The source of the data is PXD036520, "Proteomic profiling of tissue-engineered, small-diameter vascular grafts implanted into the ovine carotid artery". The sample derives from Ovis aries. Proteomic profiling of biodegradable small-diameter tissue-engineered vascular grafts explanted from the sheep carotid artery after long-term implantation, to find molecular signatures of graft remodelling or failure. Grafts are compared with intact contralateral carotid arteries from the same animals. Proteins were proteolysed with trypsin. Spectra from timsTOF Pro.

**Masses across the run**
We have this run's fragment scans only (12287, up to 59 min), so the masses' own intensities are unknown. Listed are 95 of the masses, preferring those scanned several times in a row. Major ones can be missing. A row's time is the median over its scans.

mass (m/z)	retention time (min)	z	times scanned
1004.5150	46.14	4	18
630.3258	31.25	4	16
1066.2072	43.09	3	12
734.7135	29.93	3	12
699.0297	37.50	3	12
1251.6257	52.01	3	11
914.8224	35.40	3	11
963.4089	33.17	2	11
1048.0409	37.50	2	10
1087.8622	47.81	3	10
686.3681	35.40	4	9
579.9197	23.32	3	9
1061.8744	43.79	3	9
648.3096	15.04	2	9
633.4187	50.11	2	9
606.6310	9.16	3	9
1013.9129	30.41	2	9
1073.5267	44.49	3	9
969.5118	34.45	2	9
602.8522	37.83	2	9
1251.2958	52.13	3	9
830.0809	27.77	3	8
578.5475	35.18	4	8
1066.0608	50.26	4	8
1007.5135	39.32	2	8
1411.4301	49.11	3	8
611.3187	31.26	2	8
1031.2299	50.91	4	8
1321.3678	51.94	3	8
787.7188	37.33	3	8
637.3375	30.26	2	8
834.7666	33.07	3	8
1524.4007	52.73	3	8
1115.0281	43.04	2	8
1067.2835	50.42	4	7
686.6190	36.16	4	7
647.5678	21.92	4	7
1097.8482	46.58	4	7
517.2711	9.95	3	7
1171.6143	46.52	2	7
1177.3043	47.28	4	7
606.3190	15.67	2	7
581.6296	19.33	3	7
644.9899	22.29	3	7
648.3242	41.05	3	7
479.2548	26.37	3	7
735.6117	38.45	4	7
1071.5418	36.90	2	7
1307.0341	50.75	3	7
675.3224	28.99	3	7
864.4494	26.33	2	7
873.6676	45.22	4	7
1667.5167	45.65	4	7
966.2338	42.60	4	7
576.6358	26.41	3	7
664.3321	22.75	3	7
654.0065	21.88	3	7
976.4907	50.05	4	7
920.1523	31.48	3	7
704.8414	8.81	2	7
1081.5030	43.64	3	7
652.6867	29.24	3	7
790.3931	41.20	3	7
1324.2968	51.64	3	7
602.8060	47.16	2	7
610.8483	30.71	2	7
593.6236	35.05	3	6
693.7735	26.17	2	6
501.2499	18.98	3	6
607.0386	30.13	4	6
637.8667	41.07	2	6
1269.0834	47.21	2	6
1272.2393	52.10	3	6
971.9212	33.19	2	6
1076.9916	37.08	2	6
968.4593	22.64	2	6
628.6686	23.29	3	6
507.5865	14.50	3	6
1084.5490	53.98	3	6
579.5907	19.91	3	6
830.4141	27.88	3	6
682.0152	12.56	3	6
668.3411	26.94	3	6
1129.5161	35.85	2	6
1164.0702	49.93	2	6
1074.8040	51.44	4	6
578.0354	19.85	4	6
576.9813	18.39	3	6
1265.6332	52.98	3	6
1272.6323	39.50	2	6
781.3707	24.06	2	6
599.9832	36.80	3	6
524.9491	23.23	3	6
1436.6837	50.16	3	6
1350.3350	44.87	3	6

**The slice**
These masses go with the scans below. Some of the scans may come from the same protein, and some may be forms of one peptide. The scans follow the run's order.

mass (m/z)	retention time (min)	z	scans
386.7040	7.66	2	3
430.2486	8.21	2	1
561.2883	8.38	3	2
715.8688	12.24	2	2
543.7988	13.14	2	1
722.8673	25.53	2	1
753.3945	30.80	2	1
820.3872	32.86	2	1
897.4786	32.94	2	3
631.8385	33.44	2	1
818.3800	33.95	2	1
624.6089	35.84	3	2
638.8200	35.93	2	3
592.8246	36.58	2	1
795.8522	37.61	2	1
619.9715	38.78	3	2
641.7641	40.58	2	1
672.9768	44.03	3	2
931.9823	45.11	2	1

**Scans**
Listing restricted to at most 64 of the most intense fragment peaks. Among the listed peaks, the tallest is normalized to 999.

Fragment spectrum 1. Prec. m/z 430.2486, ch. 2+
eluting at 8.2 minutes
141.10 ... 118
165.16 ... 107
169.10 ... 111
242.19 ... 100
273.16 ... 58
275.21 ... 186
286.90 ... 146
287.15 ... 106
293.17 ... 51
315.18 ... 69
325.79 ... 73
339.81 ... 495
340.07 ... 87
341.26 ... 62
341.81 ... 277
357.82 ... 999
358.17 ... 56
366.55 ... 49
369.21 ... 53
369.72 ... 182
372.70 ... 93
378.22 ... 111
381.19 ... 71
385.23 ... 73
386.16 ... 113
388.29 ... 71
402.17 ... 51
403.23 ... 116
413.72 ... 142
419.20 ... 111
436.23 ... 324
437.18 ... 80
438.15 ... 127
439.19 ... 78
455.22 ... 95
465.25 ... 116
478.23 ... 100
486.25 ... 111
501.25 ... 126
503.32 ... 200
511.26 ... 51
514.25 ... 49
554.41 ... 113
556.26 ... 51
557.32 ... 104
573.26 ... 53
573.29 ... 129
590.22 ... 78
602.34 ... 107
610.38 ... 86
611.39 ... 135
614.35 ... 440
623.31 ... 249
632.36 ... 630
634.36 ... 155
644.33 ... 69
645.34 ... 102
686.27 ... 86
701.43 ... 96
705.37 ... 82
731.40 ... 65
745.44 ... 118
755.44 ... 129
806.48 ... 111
Call: NLEDIKK
Chance of being right: 0.98
Explained peaks:
- y(2), 275.21
- y(3), 388.29
- y(4), 503.32
- y(5)-H2O, 614.35
- y(5), 632.36
- y(6), 745.44

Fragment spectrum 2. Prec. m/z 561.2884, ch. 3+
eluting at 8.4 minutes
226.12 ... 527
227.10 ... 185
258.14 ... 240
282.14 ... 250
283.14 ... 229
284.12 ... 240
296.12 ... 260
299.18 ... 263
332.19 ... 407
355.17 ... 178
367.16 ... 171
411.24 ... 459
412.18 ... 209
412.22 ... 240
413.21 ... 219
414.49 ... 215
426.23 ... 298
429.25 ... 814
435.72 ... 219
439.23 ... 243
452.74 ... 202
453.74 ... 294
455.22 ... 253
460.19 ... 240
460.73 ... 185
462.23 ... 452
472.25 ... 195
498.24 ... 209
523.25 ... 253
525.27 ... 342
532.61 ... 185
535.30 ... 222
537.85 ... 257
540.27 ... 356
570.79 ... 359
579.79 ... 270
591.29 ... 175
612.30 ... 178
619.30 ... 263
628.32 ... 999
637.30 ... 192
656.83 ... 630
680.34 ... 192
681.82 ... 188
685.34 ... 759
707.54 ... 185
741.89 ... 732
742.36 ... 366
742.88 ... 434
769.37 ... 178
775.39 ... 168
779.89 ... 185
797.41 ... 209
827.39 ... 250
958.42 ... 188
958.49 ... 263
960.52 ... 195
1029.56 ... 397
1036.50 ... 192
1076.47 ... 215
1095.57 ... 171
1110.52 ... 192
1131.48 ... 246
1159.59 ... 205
Call: AQLGGPEAGKSEQPANK
Chance of being right: 0.99
Explained peaks:
- int(PAN), 283.14
- int(GPE), 284.12
- y(3), 332.19
- y(4)-H2O, 411.24
- y(4)-NH3, 412.22
- y(4), 429.25
- y(5)-NH3, 540.27
- y(11)-H2O(2+), 570.79
- y(11)(2+), 579.79
- y(12)-H2O(2+), 619.30
- y(12)(2+), 628.32
- y(13)(2+), 656.83
- y(14)(2+), 685.34
- y(15)(2+), 741.89
- y(16)-NH3(2+), 797.41
- y(9), 958.49

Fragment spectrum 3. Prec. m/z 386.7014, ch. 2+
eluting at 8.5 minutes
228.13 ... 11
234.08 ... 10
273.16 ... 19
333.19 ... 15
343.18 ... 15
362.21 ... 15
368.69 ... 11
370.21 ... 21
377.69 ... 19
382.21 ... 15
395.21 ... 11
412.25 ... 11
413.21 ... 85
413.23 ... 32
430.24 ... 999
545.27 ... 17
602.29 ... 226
Call: GLGDPSAR
Chance of being right: 0.99
Explained peaks:
- b(3), 228.13
- y(3), 333.19
- prec-H2O(2+), 377.69
- y(4)-NH3, 413.21
- y(4), 430.24
- y(5), 545.27
- y(6), 602.29

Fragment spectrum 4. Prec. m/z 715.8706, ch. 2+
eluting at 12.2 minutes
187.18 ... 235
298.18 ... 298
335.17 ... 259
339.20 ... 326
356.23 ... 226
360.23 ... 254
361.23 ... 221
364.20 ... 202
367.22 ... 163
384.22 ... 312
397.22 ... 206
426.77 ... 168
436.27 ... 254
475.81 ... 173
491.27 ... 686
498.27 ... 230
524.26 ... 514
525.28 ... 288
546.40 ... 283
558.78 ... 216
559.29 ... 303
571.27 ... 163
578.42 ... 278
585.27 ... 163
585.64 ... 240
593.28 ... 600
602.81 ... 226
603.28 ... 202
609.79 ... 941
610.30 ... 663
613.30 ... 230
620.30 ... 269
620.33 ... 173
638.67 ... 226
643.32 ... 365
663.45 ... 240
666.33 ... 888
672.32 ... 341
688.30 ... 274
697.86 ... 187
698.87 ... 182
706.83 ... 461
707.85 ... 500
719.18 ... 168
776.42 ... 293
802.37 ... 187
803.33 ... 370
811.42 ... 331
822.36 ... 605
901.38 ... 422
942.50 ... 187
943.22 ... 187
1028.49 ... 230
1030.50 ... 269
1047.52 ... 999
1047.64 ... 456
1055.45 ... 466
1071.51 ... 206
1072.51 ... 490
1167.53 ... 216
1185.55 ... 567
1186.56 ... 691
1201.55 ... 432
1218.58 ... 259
Call: VLGNPKSDEMNVK
Chance of being right: 0.99
Explained peaks:
- a(4), 356.23
- y(3), 360.23
- b(4), 384.22
- y(4), 491.27
- y(9)(2+), 524.26
- b(11)(2+), 593.28
- y(5)-NH3, 603.28
- y(11)(2+), 609.79
- y(5), 620.30
- y(12)(2+), 666.33
- int(PKSDEM), 688.30
- b(8), 811.42
- y(7), 822.36
- y(9)-NH3, 1030.50
- y(9), 1047.52
- b(10), 1071.51
- b(11)-H2O, 1167.53
- b(11), 1185.55
- b(11)+i, 1186.56
- y(11)-NH3, 1201.55
- y(11), 1218.58

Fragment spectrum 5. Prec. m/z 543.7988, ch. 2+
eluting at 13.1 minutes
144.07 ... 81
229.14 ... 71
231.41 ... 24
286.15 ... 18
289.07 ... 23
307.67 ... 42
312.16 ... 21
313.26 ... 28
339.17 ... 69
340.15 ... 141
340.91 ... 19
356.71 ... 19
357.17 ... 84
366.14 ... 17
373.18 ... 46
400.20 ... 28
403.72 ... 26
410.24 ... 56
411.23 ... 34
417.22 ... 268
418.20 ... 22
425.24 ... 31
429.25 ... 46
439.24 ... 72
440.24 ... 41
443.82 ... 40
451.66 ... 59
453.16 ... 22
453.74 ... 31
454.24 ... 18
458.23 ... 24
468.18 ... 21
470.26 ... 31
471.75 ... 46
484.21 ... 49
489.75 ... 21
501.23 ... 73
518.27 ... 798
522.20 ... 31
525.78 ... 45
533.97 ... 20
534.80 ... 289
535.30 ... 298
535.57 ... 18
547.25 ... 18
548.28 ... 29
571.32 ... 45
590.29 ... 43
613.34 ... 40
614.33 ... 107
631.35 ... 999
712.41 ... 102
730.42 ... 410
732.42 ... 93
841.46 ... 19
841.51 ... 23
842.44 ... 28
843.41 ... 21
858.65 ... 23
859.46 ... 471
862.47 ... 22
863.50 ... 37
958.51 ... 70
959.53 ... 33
Call: QVEVLTNQR
Chance of being right: 0.99
Explained peaks:
- y(2)-NH3, 286.15
- y(5)-NH3(2+), 307.67
- b(3)-H2O, 339.17
- b(3)-NH3, 340.15
- y(6)-H2O(2+), 356.71
- b(3), 357.17
- y(3), 417.22
- y(4), 518.27
- prec-H2O(2+), 534.80
- prec-H2O(2+)+i, 535.30
- y(5)-H2O, 613.34
- y(5)-NH3, 614.33
- y(5), 631.35
- y(6)-H2O, 712.41
- y(6), 730.42
- y(7)-H2O, 841.46
- y(7)-NH3, 842.44
- y(7), 859.46

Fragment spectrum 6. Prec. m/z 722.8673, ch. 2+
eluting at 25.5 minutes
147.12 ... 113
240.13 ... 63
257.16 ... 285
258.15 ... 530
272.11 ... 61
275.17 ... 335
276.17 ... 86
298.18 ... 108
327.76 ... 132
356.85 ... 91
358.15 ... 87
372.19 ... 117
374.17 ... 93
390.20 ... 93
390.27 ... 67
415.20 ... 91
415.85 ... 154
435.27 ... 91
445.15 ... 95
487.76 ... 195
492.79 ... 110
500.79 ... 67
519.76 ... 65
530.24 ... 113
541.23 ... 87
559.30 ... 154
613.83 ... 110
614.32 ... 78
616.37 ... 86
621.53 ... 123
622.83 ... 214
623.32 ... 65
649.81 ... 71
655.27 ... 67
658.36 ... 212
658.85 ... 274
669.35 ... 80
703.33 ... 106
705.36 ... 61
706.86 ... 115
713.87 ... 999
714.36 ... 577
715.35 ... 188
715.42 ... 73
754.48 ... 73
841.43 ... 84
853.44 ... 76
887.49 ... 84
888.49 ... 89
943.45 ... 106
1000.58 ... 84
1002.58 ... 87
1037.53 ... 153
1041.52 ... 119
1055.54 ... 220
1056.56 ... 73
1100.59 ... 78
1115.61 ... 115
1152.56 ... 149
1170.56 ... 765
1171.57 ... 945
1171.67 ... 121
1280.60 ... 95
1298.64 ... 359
Call: EAEDLDRLIDQK
Chance of being right: 0.99
Explained peaks:
- y(2)-H2O, 257.16
- y(2)-NH3, 258.15
- y(2), 275.17
- y(3)-H2O, 372.19
- y(3), 390.20
- b(4), 445.15
- y(8)(2+), 500.79
- b(9)-NH3(2+), 519.76
- y(10)-H2O(2+), 613.83
- y(10)-NH3(2+), 614.32
- y(5), 616.37
- y(10)(2+), 622.83
- b(11)(2+), 649.81
- y(11)(2+), 658.36
- prec-H2O(2+), 713.87
- prec-NH3(2+), 714.36
- y(7), 887.49
- y(7)+i, 888.49
- y(8), 1000.58
- b(9)-H2O, 1037.53
- b(9), 1055.54
- y(9), 1115.61
- b(10)-H2O, 1152.56
- b(10), 1170.56
- b(10)+i, 1171.57
- b(11)-H2O, 1280.60
- b(11), 1298.64

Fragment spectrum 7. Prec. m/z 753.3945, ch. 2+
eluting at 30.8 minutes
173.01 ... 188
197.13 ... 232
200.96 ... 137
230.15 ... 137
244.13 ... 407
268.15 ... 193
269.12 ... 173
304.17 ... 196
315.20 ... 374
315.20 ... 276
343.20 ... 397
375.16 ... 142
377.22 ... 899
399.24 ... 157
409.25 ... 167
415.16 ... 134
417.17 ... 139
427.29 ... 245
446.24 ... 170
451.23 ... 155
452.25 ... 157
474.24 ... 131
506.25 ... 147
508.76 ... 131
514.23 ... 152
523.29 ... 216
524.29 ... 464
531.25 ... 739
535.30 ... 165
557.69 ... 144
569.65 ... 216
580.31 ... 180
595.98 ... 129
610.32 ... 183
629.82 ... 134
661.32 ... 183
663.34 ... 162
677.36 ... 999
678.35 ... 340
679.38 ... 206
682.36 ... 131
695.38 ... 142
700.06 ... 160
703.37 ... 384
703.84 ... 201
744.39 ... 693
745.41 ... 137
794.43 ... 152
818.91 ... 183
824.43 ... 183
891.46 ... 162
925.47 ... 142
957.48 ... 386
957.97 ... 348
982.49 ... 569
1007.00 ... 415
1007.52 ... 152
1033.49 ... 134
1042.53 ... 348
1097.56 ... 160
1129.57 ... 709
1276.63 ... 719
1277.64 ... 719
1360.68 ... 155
Call: TKFFGTFPGNYVK
Chance of being right: 0.99
Explained peaks:
- b(2), 230.15
- int(PGN), 269.12
- b(3), 377.22
- y(3), 409.25
- y(4), 523.29
- b(4), 524.29
- y(5), 580.31
- y(11)-H2O(2+), 629.82
- y(6), 677.36
- b(6), 682.36
- prec-H2O(2+), 744.39
- y(7), 824.43
- y(8), 925.47
- y(9), 982.49
- b(10), 1097.56
- y(10), 1129.57
- y(11), 1276.63
- y(11)+i, 1277.64

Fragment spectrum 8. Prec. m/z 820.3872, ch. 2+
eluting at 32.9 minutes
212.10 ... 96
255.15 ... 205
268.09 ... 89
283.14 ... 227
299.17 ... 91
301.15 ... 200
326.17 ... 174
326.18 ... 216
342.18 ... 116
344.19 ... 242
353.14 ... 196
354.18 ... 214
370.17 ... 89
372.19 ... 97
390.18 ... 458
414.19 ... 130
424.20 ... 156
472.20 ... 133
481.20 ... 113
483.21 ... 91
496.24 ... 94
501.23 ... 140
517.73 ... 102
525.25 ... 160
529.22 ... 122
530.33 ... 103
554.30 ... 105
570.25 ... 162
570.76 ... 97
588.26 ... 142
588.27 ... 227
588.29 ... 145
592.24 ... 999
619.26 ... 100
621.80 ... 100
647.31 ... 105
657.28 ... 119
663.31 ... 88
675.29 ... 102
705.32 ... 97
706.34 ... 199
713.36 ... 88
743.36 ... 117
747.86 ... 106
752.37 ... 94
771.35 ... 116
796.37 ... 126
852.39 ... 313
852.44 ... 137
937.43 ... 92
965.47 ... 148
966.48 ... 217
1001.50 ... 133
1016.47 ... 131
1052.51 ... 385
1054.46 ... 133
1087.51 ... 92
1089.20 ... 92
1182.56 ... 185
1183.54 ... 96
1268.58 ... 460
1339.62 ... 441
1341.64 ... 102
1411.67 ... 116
Call: no reliable match

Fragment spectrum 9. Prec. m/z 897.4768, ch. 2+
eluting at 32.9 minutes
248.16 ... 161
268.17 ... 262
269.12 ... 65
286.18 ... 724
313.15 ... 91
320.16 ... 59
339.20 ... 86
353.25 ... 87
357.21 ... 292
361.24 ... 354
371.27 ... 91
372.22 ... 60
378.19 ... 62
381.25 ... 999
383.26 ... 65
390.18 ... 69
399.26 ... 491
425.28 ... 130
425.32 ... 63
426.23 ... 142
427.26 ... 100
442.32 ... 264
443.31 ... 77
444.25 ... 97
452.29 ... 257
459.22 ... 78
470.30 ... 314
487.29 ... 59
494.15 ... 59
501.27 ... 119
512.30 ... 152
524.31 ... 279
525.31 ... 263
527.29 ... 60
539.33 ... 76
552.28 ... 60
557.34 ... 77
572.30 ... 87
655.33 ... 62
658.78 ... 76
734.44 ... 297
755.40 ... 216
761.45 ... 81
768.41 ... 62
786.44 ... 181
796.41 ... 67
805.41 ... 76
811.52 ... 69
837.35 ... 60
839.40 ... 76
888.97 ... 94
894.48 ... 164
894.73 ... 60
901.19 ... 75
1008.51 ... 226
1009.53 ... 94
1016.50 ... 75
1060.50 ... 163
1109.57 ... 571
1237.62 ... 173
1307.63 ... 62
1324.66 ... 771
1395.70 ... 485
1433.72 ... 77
Call: AITIASQTNC[+57.0215]PLYITK
Chance of being right: 0.99
Explained peaks:
- y(2), 248.16
- b(3)-H2O, 268.17
- b(3), 286.18
- y(3), 361.24
- a(4), 371.27
- b(4)-H2O, 381.25
- b(4), 399.26
- b(5)-H2O, 452.29
- b(5), 470.30
- int(PLYI), 487.29
- y(4), 524.31
- b(6)-H2O, 539.33
- y(6), 734.44
- b(8), 786.44
- y(14)-H2O(2+), 796.41
- y(14)(2+), 805.41
- prec-NH3(2+), 888.97
- y(7), 894.48
- y(8), 1008.51
- b(10), 1060.50
- y(9), 1109.57
- y(10), 1237.62
- y(11)-NH3, 1307.63
- y(11), 1324.66
- y(12), 1395.70
- b(13), 1433.72

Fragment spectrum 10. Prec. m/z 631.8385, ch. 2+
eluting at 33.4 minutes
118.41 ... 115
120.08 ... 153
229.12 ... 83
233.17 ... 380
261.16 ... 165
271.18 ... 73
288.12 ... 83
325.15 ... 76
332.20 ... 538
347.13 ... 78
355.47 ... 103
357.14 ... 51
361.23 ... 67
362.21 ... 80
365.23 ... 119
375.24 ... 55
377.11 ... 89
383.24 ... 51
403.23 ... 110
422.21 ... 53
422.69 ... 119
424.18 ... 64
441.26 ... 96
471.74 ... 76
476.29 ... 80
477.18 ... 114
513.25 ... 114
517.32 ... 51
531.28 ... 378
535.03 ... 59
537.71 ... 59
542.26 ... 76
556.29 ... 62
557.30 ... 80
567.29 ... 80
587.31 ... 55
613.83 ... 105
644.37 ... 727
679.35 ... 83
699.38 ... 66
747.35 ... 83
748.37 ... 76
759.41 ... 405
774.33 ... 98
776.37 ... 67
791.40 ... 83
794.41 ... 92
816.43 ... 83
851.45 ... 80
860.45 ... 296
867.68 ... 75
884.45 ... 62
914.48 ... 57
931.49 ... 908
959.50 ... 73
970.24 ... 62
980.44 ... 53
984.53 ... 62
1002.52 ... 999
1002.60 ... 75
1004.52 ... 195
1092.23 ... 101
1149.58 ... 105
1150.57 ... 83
Call: LFAATDINLER
Chance of being right: 0.99
Explained peaks:
- int(DI), 229.12
- a(2), 233.17
- b(2), 261.16
- int(ATD), 288.12
- b(3), 332.20
- a(4), 375.24
- b(4), 403.23
- y(7)-NH3(2+), 422.21
- y(4), 531.28
- y(5), 644.37
- y(6), 759.41
- y(7), 860.45
- y(8), 931.49
- y(9), 1002.52
- y(10), 1149.58

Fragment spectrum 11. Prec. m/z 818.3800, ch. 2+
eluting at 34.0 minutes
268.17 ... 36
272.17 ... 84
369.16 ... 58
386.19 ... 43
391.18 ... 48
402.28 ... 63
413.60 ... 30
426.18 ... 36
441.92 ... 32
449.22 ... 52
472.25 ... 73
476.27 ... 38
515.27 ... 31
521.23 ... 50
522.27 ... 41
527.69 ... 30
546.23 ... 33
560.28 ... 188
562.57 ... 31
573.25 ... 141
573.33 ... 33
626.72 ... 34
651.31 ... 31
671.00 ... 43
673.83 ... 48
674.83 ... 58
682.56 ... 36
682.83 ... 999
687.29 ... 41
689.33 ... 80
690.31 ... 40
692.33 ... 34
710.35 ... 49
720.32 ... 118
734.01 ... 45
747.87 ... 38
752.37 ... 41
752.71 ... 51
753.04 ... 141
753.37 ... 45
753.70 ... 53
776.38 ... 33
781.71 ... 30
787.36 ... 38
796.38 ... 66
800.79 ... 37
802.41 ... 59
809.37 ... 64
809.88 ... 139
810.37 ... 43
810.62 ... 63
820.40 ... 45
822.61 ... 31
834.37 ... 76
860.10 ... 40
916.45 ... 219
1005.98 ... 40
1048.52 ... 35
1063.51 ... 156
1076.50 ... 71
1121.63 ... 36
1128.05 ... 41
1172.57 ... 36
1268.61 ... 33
Call: C[+39.9949]KPGFFNLESSNPR
Chance of being right: 0.75
Explained peaks:
- y(2), 272.17
- b(3), 369.16
- b(4), 426.18
- int(PGFF), 449.22
- int(FFNL), 522.27
- y(5), 560.28
- b(5), 573.25
- y(12)-H2O(2+), 673.83
- y(12)(2+), 682.83
- y(6), 689.33
- b(6), 720.32
- y(7), 802.41
- prec-H2O(2+), 809.37
- prec-NH3(2+), 809.88
- b(7), 834.37
- y(8), 916.45
- y(9), 1063.51
- b(9), 1076.50

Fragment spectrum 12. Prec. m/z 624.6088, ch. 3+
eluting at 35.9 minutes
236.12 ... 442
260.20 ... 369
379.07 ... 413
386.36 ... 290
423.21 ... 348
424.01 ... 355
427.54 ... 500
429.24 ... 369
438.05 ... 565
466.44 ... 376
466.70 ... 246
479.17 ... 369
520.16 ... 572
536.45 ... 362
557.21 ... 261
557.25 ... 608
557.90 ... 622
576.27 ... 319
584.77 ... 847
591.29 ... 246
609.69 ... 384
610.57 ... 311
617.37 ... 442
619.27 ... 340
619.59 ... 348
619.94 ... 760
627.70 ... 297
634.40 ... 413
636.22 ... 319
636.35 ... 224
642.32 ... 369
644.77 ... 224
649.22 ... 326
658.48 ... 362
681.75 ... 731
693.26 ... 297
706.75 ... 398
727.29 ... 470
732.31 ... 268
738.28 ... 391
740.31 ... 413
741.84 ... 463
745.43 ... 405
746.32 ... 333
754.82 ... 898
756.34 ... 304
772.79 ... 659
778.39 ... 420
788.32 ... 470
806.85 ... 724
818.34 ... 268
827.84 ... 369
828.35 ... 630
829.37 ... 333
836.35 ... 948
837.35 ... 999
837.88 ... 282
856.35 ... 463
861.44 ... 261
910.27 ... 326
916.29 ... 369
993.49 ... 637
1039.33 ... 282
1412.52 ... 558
Call: unassigned

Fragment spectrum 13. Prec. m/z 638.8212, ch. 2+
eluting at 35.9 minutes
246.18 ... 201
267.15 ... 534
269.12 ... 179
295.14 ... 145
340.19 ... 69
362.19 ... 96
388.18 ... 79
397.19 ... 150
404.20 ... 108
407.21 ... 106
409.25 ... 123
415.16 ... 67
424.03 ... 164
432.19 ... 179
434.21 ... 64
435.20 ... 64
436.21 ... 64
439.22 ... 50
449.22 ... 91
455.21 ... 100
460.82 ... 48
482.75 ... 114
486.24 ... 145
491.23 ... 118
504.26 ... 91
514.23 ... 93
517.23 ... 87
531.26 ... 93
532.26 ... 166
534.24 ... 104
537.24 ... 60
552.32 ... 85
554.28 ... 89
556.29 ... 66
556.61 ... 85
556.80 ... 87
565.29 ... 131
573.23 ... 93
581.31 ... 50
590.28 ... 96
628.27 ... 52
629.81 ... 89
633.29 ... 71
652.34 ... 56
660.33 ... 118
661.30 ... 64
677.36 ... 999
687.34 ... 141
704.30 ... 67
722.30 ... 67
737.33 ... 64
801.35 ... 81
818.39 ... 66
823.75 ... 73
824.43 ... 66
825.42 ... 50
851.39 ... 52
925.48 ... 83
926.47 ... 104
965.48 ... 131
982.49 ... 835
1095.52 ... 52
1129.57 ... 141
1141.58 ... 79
Compared with scan 7, the neutral mass is about 229.15 Da lighter. The peaks in common include scan 7's y(3), y(6), y(7), y(8), y(9) and y(10). Moved by the same mass: that scan's b(4) to 295.14 (b(2) here).
Call: FFGTFPGNYVK
Chance of being right: 0.99
Explained peaks:
- y(2), 246.18
- a(2), 267.15
- int(PGN), 269.12
- b(2), 295.14
- y(3), 409.25
- int(PGNY), 432.19
- b(4)-H2O, 435.20
- y(9)-H2O(2+), 482.75
- int(PGNYV), 531.26
- y(10)-H2O(2+), 556.29
- y(10)(2+), 565.29
- prec-H2O(2+), 629.81
- y(6)-NH3, 660.33
- y(6), 677.36
- y(7), 824.43
- y(8), 925.48
- y(9)-NH3, 965.48
- y(9), 982.49
- y(10), 1129.57

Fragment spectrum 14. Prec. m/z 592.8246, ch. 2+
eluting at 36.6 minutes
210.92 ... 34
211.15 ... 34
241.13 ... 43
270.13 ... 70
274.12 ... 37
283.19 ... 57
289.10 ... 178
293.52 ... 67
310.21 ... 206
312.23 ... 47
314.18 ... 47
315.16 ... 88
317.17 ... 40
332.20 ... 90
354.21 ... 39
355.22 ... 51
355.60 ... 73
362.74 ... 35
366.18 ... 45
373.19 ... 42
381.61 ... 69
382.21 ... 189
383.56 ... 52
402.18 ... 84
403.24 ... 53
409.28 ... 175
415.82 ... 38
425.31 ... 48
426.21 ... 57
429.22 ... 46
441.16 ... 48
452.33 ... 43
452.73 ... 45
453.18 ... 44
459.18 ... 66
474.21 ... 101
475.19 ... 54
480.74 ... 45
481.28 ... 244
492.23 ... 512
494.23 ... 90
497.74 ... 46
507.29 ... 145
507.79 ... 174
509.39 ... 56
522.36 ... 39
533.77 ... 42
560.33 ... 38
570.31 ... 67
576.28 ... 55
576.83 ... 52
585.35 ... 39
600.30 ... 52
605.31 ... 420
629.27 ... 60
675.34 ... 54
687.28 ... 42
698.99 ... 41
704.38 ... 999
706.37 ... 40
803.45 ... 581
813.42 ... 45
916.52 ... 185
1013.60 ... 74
Call: [+43.0058]-GAPLVVIC[+57.0215]QGK
Chance of being right: 0.85
Explained peaks:
- a(3), 241.13
- int(IC[+57.0215]), 274.12
- int(C[+57.0215]Q), 289.10
- int(PLV), 310.21
- int(LVV), 312.23
- y(3)-H2O, 314.18
- y(3)-NH3, 315.16
- y(3), 332.20
- a(4), 354.21
- int(VIC[+57.0215]), 373.19
- b(4), 382.21
- int(IC[+57.0215]Q), 402.18
- int(PLVV), 409.28
- y(4)-NH3, 475.19
- b(5), 481.28
- y(4), 492.23
- y(9)(2+), 507.29
- y(9)(2+)+i, 507.79
- y(5), 605.31
- y(6), 704.38
- y(7), 803.45
- y(8), 916.52
- y(9), 1013.60

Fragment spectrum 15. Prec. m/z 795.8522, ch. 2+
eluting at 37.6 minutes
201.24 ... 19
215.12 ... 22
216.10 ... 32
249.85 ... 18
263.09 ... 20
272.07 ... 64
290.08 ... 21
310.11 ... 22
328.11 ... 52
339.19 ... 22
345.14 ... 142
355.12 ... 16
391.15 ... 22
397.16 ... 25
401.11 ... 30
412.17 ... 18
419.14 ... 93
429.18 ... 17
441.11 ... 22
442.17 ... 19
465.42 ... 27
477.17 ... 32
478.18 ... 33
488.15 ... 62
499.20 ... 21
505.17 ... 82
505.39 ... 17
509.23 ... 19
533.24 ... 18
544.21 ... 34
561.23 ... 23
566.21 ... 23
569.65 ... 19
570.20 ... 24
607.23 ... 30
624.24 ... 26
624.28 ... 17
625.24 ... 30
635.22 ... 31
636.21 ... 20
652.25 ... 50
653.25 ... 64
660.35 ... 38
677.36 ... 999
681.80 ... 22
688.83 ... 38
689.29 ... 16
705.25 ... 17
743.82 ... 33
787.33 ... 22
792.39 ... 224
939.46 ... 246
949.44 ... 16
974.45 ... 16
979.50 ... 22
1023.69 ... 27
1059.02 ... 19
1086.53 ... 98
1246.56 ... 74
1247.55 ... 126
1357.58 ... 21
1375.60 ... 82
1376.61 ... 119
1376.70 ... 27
Call: SQEC[+57.0215]FFDPELYR
Chance of being right: 0.99
Explained peaks:
- b(2), 216.10
- int(EC[+57.0215]-H2O), 272.07
- int(EC[+57.0215]), 290.08
- b(3)-NH3, 328.11
- b(3), 345.14
- a(4), 477.17
- b(4)-NH3, 488.15
- b(4), 505.17
- int(C[+57.0215]FFD), 570.20
- b(5)-NH3, 635.22
- b(5), 652.25
- y(5), 677.36
- y(11)-NH3(2+), 743.82
- prec-NH3(2+), 787.33
- y(6), 792.39
- y(7), 939.46
- y(8), 1086.53
- y(9), 1246.56
- y(10)-H2O, 1357.58
- y(10), 1375.60

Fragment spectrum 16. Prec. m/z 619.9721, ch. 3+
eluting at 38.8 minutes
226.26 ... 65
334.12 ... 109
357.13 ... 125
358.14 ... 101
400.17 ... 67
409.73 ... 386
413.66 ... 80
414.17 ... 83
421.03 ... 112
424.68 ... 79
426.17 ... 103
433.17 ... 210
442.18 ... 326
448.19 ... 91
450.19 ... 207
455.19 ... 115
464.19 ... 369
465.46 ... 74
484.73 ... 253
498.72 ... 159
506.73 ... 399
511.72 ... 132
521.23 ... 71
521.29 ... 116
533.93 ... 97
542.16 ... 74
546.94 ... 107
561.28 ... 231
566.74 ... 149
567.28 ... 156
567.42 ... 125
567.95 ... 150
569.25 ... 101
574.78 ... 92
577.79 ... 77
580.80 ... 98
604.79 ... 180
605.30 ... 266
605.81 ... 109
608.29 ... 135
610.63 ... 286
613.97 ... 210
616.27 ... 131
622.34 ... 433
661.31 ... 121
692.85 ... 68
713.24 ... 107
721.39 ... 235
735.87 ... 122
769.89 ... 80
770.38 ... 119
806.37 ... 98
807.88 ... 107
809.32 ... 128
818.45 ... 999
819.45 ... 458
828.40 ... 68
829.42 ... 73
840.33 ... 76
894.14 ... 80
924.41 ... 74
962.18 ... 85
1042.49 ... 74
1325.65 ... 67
Call: SATQSAEITIPVTFQAR and a calcium ion in place of two protons (+37.947 Da), position not fixed by the fragments
Chance of being right: 0.40
Explained peaks:
- y(7)(2+), 409.73
- y(4), 521.29
- y(15)(3+), 567.28
- prec-H2O(3+), 613.97
- y(5), 622.34
- b(7), 713.24
- y(6), 721.39
- y(13)(2+), 735.87
- y(7), 818.45

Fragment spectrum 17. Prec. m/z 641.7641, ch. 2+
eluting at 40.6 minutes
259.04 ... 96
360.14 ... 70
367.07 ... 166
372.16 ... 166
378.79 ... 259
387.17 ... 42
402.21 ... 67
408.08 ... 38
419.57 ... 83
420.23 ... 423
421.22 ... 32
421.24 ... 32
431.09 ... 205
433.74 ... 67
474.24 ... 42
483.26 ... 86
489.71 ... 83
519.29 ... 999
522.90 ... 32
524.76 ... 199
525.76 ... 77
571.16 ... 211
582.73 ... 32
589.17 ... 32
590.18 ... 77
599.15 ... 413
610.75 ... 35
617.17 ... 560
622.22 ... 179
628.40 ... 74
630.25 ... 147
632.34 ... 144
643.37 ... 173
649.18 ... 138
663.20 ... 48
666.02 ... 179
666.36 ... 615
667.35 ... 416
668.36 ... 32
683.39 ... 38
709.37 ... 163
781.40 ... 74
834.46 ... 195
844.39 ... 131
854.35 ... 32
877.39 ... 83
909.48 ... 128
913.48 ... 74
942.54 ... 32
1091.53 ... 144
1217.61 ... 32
Call: C[+39.9949]DDGWFVGTSR
Chance of being right: 0.50
Explained peaks:
- b(2), 259.04
- y(4)-H2O, 402.21
- y(4), 420.23
- b(4), 431.09
- y(5), 519.29
- a(5), 589.17
- b(5)-H2O, 599.15
- b(5), 617.17
- y(6), 666.36

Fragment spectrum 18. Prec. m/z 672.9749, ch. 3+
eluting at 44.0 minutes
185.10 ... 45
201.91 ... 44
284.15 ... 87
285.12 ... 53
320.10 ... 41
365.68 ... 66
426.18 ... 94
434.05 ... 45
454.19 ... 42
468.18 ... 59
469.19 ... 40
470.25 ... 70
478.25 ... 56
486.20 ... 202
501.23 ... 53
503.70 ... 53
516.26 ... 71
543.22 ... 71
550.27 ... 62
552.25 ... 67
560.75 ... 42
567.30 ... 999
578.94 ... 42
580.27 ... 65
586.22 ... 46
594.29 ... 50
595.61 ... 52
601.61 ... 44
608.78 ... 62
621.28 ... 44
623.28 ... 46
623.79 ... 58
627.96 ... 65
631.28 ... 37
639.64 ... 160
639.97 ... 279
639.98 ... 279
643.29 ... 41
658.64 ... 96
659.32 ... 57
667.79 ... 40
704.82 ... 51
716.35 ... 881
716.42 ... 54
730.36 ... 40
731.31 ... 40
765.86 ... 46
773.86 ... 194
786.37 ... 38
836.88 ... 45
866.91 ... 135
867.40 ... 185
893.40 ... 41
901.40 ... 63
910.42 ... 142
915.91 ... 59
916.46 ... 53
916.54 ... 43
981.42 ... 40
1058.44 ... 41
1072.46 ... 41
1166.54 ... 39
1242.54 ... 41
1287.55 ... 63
Call: [+43.0058]-GPSWDPFRDWYPAHSR
Chance of being right: 0.80
Explained peaks:
- y(5)(2+), 284.15
- b(3), 285.12
- y(6)(2+), 365.68
- y(4), 470.25
- int(PSWD), 486.20
- int(DPFR), 516.26
- y(5)-NH3, 550.27
- y(5), 567.30
- b(5), 586.22
- y(9)(2+), 594.29
- int(RDWY), 621.28
- y(15)(3+), 639.64
- y(15)(3+)+i, 639.97
- y(10)-NH3(2+), 659.32
- y(11)(2+), 716.35
- y(6), 730.36
- y(12)(2+), 773.86
- y(13)(2+), 866.91
- y(14)-H2O(2+), 901.40
- y(14)(2+), 910.42
- y(7), 916.46
- b(10), 1287.55

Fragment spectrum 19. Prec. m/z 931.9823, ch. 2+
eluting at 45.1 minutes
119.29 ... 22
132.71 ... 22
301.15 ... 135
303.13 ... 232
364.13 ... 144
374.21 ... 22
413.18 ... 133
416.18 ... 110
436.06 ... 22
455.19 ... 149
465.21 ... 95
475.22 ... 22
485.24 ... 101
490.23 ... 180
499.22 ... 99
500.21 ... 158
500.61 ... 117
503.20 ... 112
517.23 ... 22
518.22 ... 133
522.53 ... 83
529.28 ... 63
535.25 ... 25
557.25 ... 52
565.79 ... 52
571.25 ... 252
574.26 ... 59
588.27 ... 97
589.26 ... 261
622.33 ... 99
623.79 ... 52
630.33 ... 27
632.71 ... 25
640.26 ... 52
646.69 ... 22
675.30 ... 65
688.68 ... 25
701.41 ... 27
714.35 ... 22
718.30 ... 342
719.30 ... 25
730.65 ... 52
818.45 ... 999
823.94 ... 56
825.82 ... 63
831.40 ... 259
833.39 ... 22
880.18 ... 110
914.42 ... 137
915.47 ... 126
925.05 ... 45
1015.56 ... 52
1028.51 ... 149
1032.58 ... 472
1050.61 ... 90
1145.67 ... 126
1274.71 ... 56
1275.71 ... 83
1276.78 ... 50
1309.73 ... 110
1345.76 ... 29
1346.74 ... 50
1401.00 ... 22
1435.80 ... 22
Call: [+43.0058]-SATQSAEITIPVTFQAR
Chance of being right: 0.90
Explained peaks:
- b(3), 303.13
- y(3), 374.21
- b(4)-H2O, 413.18
- int(QSAE), 416.18
- a(5), 490.23
- b(5)-H2O, 500.21
- b(5), 518.22
- b(6)-H2O, 571.25
- b(6), 589.26
- y(5), 622.33
- b(7), 718.30
- y(7), 818.45
- b(8), 831.40
- b(9)-H2O, 914.42
- y(9)-NH3, 1015.56
- b(10)-NH3, 1028.51
- y(9), 1032.58
- y(10), 1145.67
- y(11), 1274.71
- y(11)+i, 1275.71
- y(12), 1345.76

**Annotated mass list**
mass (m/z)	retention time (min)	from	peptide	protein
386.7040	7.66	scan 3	GLGDPSAR	SORBS2
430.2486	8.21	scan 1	NLEDIKK	LAMC1
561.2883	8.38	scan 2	AQLGGPEAGKSEQPANK	Heat shock protein beta-1 (A0A6P7DEW2)
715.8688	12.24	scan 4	VLGNPKSDEMNVK	EF-hand domain-containing protein (A0A836D5G7)
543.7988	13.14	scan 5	QVEVLTNQR	DES
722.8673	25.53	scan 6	EAEDLDRLIDQK	LAMC1
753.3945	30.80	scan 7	TKFFGTFPGNYVK	SORBS2
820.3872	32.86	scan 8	unlabelled	-
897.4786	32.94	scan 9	AITIASQTNC[+57.0215]PLYITK	DPYSL3
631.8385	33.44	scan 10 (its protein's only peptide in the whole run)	LFAATDINLER	GSDME (rests on one peptide)
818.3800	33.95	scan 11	C[+39.9949]KPGFFNLESSNPR (uncertain)	LAMC1, if the peptide is right
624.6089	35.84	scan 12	unlabelled	-
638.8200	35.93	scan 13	FFGTFPGNYVK	SORBS2
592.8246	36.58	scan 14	[+43.0058]-GAPLVVIC[+57.0215]QGK	DPYSL3
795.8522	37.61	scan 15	SQEC[+57.0215]FFDPELYR	LAMC1
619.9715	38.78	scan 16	SATQSAEITIPVTFQAR, carrying a calcium ion in place of two protons (+37.947 Da) at an undetermined site (only a guess)	Heat shock protein beta-1 (A0A6P7DEW2), if the peptide is right
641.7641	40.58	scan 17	C[+39.9949]DDGWFVGTSR (uncertain)	SORBS2, if the peptide is right
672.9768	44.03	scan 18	[+43.0058]-GPSWDPFRDWYPAHSR (uncertain)	Heat shock protein beta-1 (A0A6P7DEW2), if the peptide is right
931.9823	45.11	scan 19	[+43.0058]-SATQSAEITIPVTFQAR	Heat shock protein beta-1 (A0A6P7DEW2)

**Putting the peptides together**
- Scans 1, 6 and 15: 3 peptides of Laminin subunit gamma 1 (LAMC1, A0AC11AXI8). These scans cover residues 347-358, 1291-1302 and 1587-1593 of its 1608 residues. Scan 11 may belong here too.
- Scans 2 and 19: 2 peptides of Heat shock protein beta-1 (JEQ12_012626, A0A6P7DEW2). These scans cover residues 168-201 of its 201 residues. Scans 16 and 18 may belong here too.
- Scans 3, 7 and 13: 3 peptides of Sorbin and SH3 domain containing 2 (SORBS2, A0AC11C2U7). These scans cover residues 172-179 and 991-1003 of its 1005 residues. Scan 17 may belong here too.
- Scans 9 and 14: 2 peptides of Dihydropyrimidinase like 3 (DPYSL3, A0AC11CEE6). These scans cover residues 353-368 and 555-565 of its 684 residues.